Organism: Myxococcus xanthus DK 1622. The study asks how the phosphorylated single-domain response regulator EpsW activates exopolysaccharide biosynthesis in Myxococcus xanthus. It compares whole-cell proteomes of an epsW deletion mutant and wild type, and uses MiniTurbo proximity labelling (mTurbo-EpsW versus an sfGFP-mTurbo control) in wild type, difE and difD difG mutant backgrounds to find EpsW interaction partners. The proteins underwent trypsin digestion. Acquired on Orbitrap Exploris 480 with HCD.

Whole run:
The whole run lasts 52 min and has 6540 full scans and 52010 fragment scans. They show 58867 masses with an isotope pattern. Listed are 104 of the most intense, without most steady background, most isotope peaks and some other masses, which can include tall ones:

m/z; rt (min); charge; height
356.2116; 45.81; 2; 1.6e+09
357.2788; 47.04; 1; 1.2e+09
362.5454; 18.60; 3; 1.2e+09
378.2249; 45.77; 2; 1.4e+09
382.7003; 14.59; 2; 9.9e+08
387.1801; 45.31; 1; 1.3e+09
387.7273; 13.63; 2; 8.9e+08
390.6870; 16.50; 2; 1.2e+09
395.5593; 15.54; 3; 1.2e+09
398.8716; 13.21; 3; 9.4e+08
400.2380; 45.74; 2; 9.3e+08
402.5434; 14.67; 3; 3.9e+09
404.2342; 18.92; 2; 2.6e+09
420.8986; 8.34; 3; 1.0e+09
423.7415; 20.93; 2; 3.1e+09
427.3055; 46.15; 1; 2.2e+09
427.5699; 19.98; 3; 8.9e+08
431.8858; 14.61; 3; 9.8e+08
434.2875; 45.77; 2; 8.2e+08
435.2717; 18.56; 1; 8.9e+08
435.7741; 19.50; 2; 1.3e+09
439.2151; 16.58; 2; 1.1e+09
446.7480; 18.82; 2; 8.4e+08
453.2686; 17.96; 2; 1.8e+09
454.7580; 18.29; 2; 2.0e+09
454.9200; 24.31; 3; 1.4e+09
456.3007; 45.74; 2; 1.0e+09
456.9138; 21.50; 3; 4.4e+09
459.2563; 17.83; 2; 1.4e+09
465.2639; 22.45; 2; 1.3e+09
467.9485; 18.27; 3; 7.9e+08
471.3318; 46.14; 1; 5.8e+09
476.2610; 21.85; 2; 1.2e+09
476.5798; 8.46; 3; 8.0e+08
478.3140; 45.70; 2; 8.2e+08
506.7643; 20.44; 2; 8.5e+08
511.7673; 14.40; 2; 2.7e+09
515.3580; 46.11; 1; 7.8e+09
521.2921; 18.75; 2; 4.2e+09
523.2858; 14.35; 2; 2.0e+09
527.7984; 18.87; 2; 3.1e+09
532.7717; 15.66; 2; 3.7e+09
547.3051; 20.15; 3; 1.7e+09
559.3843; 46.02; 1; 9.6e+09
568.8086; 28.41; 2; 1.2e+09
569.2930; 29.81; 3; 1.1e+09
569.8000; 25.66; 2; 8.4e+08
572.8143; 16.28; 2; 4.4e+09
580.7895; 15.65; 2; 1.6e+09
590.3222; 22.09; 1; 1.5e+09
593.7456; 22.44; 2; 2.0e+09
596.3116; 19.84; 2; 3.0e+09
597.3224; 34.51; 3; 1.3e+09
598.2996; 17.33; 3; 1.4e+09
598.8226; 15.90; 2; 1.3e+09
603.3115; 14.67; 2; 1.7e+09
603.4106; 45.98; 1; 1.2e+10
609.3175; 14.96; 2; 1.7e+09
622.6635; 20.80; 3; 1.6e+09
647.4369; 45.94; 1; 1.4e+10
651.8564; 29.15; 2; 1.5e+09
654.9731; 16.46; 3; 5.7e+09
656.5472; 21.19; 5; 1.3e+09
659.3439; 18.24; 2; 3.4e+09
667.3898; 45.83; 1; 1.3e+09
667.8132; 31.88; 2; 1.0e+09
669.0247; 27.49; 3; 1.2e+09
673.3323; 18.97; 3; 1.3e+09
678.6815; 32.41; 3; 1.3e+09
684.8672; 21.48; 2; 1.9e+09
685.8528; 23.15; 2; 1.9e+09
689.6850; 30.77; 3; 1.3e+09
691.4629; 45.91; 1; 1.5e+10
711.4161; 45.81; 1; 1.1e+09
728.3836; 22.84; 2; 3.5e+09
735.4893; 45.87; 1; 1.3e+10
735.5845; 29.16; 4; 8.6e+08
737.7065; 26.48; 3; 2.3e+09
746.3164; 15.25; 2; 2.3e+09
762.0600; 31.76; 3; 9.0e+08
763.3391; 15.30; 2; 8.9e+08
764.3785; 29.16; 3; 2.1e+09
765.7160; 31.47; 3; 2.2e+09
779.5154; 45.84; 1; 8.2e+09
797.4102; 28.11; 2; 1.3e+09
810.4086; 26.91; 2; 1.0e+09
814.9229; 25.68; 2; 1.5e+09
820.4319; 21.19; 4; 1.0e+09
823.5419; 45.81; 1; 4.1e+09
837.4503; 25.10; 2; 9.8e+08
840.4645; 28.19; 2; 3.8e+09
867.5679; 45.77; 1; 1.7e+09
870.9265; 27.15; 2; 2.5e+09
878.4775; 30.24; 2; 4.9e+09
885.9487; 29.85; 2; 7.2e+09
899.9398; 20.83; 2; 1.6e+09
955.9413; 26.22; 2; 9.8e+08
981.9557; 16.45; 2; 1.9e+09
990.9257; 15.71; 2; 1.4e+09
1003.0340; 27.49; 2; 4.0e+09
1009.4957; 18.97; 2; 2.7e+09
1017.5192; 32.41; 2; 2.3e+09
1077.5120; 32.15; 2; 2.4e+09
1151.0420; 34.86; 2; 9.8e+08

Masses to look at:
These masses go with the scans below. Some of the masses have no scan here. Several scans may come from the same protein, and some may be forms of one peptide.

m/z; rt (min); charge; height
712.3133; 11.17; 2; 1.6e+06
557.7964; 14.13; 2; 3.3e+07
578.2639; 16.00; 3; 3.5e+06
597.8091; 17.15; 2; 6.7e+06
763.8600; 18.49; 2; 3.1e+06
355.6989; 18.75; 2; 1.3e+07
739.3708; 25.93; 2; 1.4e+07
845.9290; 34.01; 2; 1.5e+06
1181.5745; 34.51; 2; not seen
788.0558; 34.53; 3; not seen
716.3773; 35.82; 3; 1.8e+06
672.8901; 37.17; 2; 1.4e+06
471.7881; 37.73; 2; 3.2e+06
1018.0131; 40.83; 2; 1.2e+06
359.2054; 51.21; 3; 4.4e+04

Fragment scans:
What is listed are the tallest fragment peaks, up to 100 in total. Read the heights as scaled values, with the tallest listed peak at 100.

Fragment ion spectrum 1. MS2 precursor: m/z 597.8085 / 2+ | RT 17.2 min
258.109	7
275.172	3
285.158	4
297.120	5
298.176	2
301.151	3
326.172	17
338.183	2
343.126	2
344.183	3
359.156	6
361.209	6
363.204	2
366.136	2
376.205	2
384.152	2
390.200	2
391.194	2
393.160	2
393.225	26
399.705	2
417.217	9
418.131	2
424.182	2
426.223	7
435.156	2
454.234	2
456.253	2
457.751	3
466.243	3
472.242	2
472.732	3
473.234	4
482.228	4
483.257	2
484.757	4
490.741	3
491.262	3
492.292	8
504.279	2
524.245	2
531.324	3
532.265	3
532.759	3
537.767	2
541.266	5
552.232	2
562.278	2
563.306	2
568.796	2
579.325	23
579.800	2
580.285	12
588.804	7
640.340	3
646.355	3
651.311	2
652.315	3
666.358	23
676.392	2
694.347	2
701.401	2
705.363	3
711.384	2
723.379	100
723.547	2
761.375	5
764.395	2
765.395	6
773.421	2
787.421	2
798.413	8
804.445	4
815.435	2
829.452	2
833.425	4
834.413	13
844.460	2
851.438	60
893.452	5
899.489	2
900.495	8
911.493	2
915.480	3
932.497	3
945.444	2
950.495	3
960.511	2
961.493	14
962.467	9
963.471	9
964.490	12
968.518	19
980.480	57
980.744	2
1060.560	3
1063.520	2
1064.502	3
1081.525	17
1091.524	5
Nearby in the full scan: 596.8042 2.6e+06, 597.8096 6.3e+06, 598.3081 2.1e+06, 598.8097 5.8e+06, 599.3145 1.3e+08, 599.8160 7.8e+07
Plausible peptides: {"LTEQGSSVFAR": 0.99}
Explained peaks:
393.225: y3
492.292: y4
579.325: y5
666.358: y6
723.379: y7
851.438: y8
426.223: y8(2+)
980.480: y9
490.741: y9(2+)
1081.525: y10
541.266: y10(2+)
344.183: b3
472.242: b4
705.363: y7-18
833.425: y8-18
834.413: y8-17
417.217: y8-18(2+)
962.467: y9-18
482.228: y9-17(2+)
1063.520: y10-18
1064.502: y10-17
532.265: y10-18(2+)
532.759: y10-17(2+)
326.172: b3-18
454.234: b4-18
588.804: precursor-18(2+)
258.109: int. EQ
359.156: int. TEQ
963.471: y9-18 iso1
Probable second peptide in the scan: TQAQLM(ox)LTDR, charge 2, m/z 596.80; its peaks: b3 301.151, y3 391.194, y4 504.279, y5 651.311, y6 764.395

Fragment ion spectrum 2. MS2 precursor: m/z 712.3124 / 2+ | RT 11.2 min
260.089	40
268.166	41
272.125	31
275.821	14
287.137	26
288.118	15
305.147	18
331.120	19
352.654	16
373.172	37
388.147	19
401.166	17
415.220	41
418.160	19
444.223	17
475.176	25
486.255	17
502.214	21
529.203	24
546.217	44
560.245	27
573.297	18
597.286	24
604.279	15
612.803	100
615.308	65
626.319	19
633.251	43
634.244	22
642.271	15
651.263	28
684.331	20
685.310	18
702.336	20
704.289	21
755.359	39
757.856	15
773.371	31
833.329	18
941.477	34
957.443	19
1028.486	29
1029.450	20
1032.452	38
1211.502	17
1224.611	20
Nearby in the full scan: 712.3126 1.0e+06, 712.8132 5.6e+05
Plausible peptides: {"LTAEAESASGDSQAS": 0.99}
Explained peaks:
305.147: y3
651.263: y7
415.220: b4
486.255: b5
615.308: b6
702.336: b7
773.371: b8
1032.452: b11
287.137: y3-18
288.118: y3-17
546.217: y6-18
633.251: y7-18
634.244: y7-17
704.289: y8-18
268.166: b3-18
597.286: b6-18
684.331: b7-18
755.359: b8-18
260.089: int. SGD
272.125: int. AEA
373.172: int. TAEA
388.147: int. GDSQ
401.166: int. AEAE

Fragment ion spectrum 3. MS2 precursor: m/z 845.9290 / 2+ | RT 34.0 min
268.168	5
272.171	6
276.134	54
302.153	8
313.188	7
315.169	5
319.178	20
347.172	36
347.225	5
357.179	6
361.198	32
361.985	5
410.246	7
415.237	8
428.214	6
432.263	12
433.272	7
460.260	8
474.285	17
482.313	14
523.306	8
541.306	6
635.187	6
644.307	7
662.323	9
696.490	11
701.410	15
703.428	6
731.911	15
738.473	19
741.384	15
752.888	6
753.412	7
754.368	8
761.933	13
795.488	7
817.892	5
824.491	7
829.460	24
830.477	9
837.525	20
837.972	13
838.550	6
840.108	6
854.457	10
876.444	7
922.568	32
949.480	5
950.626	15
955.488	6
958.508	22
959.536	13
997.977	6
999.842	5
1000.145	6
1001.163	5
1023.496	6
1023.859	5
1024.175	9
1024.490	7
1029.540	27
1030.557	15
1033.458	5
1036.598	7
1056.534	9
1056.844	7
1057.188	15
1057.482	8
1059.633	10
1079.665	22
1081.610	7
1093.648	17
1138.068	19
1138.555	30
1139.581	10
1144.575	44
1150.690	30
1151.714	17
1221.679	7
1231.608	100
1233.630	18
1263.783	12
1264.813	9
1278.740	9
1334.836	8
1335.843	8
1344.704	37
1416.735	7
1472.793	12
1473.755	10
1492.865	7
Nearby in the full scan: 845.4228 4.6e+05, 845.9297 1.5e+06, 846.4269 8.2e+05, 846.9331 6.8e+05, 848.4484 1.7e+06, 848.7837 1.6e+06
Plausible peptides: {"AFGALSDAEQNLLWR": 0.99}
Explained peaks:
361.198: y2
474.285: y3
701.410: y5
829.460: y6
958.508: y7
1029.540: y8
1144.575: y9
1231.608: y10
1344.704: y11
276.134: b3
347.172: b4
460.260: b5
662.323: b7
644.307: b7-18
319.178: a4
432.263: a5

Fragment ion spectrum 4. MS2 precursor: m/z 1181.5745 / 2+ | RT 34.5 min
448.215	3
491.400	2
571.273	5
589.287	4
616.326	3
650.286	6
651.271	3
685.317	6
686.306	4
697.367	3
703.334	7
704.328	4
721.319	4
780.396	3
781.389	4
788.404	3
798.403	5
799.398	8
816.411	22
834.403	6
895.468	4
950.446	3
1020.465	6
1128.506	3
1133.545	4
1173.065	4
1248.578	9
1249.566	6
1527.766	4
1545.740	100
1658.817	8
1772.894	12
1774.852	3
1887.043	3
Plausible peptides: {"AETSSLNIPTVDLADLASDDSAR picked at isotope +1": 0.90}
Explained peaks:
448.215: y4
650.286: y6
721.319: y7
834.403: y8
1020.465: y10
1133.545: y11
1248.578: y12
1545.740: y15
1658.817: y16
1772.894: y17
589.287: b6
703.334: b7
816.411: b8
1527.766: b15
571.273: b6-18
685.317: b7-18
686.306: b7-17
798.403: b8-18
799.398: b8-17
895.468: b9-18

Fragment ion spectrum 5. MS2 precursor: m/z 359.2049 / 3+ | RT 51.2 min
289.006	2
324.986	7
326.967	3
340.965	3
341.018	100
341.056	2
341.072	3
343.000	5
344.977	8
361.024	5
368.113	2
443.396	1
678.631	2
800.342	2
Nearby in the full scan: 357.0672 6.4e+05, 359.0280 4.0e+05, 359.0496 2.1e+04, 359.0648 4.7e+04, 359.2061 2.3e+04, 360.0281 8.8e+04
Plausible peptides: no confident match

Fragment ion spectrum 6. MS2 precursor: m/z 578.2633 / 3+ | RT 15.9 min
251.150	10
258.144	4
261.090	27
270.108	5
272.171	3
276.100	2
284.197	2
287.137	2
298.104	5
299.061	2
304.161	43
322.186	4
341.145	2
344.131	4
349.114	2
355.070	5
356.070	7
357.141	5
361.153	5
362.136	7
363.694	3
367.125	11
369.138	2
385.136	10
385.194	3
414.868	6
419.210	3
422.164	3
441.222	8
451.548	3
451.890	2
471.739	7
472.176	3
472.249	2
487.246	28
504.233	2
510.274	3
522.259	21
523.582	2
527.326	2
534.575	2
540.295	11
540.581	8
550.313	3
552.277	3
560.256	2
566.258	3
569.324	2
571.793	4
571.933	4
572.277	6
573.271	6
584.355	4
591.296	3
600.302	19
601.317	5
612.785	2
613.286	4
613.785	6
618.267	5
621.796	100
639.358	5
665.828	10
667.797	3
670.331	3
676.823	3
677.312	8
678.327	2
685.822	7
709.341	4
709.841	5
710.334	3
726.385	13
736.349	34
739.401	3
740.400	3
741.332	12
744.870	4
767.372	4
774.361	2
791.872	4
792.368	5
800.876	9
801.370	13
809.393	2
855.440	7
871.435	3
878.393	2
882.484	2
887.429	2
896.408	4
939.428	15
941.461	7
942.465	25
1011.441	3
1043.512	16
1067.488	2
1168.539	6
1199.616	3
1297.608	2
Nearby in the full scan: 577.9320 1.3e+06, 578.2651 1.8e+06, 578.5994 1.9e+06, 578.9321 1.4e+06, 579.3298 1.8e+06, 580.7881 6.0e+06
Plausible peptides: {"EDASMGVTSESVVHER": 0.99}
Explained peaks:
304.161: y2
441.222: y3
540.295: y4
639.358: y5
726.385: y6
363.694: y6(2+)
855.440: y7
942.465: y8
471.739: y8(2+)
1043.512: y9
522.259: y9(2+)
571.793: y10(2+)
1199.616: y11
600.302: y11(2+)
665.828: y12(2+)
709.341: y13(2+)
744.870: y14(2+)
287.137: y2-17
419.210: y7-18(2+)
591.296: y11-18(2+)
736.349: y14-17(2+)
298.104: b3-18
385.136: b4-18
258.144: int. GVT
276.100: int. SMG
709.841: y13(2+) iso1

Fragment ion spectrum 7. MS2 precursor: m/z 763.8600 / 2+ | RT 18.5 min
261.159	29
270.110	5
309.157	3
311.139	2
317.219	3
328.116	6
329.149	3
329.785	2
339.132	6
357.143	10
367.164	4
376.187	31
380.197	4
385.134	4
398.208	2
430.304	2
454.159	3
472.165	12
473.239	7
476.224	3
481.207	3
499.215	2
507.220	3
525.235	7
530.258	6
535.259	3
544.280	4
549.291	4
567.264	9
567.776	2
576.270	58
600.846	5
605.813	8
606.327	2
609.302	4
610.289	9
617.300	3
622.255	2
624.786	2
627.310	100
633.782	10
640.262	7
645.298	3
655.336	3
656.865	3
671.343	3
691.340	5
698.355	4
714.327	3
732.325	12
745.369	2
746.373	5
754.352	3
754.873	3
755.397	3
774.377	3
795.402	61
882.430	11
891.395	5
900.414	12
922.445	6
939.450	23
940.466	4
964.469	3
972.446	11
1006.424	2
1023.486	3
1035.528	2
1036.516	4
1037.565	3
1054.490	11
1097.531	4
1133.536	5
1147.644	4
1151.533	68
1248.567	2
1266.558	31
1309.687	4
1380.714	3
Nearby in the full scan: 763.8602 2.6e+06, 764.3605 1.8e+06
Plausible peptides: {"FLDPDGSPAPGPDNK": 0.99}
Explained peaks:
530.258: y5
627.310: y6
698.355: y7
795.402: y8
398.208: y8(2+)
882.430: y9
939.450: y10
576.270: y12(2+)
633.782: y13(2+)
261.159: b2
376.187: b3
473.239: b4
645.298: b6
732.325: b7
900.414: b9
1054.490: b11
1151.533: b12
1266.558: b13
609.302: y6-18
610.289: y6-17
567.264: y12-18(2+)
624.786: y13-18(2+)
1133.536: b12-18
1248.567: b13-18
270.110: int. PDG
328.116: int. DPD
357.143: int. PDGS
367.164: int. PGPD
385.134: int. DPDG
481.207: int. PGPDN
525.235: int. PDGSPA

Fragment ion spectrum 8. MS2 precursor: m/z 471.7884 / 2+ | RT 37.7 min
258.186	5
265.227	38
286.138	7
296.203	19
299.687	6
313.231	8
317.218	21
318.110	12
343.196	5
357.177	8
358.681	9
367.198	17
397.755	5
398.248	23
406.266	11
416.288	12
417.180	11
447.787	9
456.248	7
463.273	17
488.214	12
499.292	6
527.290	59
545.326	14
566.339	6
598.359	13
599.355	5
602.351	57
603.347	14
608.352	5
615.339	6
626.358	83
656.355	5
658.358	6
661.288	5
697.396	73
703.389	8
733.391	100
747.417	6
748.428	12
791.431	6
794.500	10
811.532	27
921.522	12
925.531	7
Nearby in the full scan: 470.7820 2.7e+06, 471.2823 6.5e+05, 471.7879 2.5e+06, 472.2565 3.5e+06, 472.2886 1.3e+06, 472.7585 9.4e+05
Plausible peptides: no confident match

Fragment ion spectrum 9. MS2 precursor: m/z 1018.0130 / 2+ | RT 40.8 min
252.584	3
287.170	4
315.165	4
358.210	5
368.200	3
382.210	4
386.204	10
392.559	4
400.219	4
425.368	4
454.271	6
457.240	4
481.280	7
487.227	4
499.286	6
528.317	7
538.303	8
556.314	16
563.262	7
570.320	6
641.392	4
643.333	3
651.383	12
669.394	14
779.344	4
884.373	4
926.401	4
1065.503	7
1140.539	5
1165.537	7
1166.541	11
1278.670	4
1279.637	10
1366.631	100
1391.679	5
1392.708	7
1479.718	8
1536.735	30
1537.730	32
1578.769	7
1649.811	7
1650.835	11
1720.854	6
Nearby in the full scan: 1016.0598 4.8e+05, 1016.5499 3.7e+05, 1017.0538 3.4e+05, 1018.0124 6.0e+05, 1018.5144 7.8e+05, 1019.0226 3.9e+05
Plausible peptides: {"GSAVALGLPETLFTDLC(cam)DR": 0.99}
Explained peaks:
563.262: y4
779.344: y6
926.401: y7
1140.539: y9
1366.631: y11
1479.718: y12
1536.735: y13
1649.811: y14
1720.854: y15
315.165: b4
386.204: b5
499.286: b6
556.314: b7
669.394: b8
368.200: b5-18
481.280: b6-18
538.303: b7-18
651.383: b8-18
287.170: a4
358.210: a5
528.317: a7
1537.730: y13 iso1

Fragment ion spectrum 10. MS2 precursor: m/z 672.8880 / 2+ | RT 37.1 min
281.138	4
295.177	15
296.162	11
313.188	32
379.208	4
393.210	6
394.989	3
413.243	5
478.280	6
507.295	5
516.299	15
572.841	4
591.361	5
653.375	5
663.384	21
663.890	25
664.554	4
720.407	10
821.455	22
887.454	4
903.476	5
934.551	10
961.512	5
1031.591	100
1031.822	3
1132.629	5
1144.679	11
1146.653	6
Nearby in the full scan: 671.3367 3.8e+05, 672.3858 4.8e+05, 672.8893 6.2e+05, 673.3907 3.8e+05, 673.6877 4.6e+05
Plausible peptides: {"QALPLTEIVFGR picked at isotope +1": 0.99}
Explained peaks:
379.208: y3
478.280: y4
591.361: y5
720.407: y6
821.455: y7
1031.591: y9
516.299: y9(2+)
1144.679: y10
572.841: y10(2+)
313.188: b3
507.295: y9-18(2+)
295.177: b3-18
296.162: b3-17
393.210: b4-17
663.384: precursor-18(2+)
663.890: precursor-18(2+) iso1

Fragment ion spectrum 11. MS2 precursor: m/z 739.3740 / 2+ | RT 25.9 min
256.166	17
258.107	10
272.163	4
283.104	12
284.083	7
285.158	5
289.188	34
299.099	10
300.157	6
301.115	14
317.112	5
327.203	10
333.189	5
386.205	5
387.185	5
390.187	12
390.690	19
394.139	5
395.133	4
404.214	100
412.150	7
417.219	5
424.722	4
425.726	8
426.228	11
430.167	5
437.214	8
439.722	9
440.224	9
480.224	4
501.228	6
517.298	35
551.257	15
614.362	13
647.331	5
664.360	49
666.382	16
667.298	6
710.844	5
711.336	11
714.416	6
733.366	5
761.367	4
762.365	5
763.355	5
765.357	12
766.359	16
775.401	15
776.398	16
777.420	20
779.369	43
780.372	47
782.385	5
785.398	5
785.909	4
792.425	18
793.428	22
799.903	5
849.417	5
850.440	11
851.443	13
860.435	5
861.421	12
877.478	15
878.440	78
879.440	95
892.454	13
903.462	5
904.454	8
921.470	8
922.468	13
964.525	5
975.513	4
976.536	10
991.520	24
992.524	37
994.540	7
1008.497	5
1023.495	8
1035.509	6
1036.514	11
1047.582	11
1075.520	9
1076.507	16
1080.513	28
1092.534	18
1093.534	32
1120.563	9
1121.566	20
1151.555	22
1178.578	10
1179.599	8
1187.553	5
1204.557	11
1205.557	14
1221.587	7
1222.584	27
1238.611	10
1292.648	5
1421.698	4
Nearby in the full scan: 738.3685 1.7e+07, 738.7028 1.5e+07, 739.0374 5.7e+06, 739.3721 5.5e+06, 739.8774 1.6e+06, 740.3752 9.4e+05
Plausible peptides: {"AALAAGMDYPALASR": 0.90}
Explained peaks:
333.189: y3
614.362: y6
777.420: y7
892.454: y8
1023.495: y9
1080.513: y10
1151.555: y11
1222.584: y12
256.166: b3
327.203: b4
1205.557: y12-17

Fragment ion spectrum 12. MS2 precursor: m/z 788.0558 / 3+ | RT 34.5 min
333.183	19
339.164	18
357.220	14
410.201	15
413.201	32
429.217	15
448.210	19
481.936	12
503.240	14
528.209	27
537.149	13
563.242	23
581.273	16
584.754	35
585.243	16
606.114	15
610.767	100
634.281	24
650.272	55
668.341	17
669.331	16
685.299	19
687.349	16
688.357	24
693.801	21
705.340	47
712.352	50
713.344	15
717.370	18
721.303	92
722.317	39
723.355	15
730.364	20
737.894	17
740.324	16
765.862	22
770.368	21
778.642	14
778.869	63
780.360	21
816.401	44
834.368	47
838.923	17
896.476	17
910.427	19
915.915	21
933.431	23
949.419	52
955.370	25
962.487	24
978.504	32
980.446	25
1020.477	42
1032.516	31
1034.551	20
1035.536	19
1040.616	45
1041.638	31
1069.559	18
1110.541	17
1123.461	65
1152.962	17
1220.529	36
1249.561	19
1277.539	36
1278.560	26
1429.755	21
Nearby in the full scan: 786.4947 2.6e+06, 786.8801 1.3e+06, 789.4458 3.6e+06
Plausible peptides: {"AETSSLNIPTVDLADLASDDSAR picked at isotope +1": 0.90}
Explained peaks:
333.183: y3
448.210: y4
563.242: y5
650.272: y6
721.303: y7
949.419: y9
1020.477: y10
816.401: b8
685.299: b7-18

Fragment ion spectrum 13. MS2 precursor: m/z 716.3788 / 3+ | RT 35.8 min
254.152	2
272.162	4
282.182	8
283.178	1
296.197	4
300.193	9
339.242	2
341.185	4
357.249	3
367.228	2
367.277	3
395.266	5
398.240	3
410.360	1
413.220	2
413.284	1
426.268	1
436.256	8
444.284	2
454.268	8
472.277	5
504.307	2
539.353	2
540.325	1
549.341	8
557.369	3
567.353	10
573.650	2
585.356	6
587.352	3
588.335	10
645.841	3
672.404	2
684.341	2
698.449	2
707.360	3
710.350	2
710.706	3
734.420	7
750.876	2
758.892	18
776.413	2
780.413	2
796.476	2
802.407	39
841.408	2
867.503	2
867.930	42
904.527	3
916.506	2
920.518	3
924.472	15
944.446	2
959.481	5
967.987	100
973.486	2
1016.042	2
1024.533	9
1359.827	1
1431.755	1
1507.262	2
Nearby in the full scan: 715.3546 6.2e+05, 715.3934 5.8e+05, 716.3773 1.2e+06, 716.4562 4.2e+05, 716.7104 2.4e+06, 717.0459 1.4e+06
Plausible peptides: {"VLSLMSPEDRDAVFGILER": 0.99}
Explained peaks:
587.352: y5
734.420: y6
904.527: y8
588.335: y10(2+)
645.841: y11(2+)
758.892: y13(2+)
802.407: y14(2+)
867.930: y15(2+)
924.472: y16(2+)
967.987: y17(2+)
1024.533: y18(2+)
300.193: b3
707.360: b13(2+)
959.481: y17-17(2+)
282.182: b3-18
395.266: b4-18
710.706: precursor-17(3+)

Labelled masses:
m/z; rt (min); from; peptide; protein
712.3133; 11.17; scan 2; LTAEAESASGDSQAS; Transcriptional regulator, Mar family (Q1D848)
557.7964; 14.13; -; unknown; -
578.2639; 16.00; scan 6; EDASMGVTSESVVHER; D-ala D-ala ligase domain protein (Q1CZT5)
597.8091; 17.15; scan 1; LTEQGSSVFAR; Transcriptional regulator, Mar family (Q1D848)
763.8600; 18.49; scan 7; FLDPDGSPAPGPDNK; Non-haem dioxygenase N-terminal domain-containing protein (Q1D5L5)
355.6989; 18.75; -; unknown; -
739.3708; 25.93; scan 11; AALAAGMDYPALASR; D-ala D-ala ligase domain protein (Q1CZT5)
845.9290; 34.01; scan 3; AFGALSDAEQNLLWR; DnaJ domain/tetratricopeptide repeat domain protein (Q1DD68)
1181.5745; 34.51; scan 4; AETSSLNIPTVDLADLASDDSAR picked at isotope +1; Non-haem dioxygenase N-terminal domain-containing protein (Q1D5L5)
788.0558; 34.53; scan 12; AETSSLNIPTVDLADLASDDSAR picked at isotope +1; Non-haem dioxygenase N-terminal domain-containing protein (Q1D5L5)
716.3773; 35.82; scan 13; VLSLMSPEDRDAVFGILER; Transcriptional regulator, Mar family (Q1D848)
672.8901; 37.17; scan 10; QALPLTEIVFGR picked at isotope +1; D-ala D-ala ligase domain protein (Q1CZT5)
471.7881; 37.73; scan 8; unknown; -
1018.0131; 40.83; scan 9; GSAVALGLPETLFTDLC(cam)DR; Non-haem dioxygenase N-terminal domain-containing protein (Q1D5L5)
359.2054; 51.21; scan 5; unknown; -

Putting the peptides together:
- Scans 1, 2 and 13: 3 peptides of Transcriptional regulator, Mar family (MXAN_2966, Q1D848). These scans cover residues 140-150, 162-180 and 185-199 of its 199 residues.
- Scans 4, 7, 9 and 12: 3 peptides of Non-haem dioxygenase N-terminal domain-containing protein (MXAN_3878, Q1D5L5). These scans cover residues 39-61, 197-215 and 257-271 of its 405 residues.
- Scans 6, 10 and 11: 3 peptides of D-ala D-ala ligase domain protein (MXAN_5951, Q1CZT5). These scans cover residues 169-184, 224-235 and 324-338 of its 376 residues.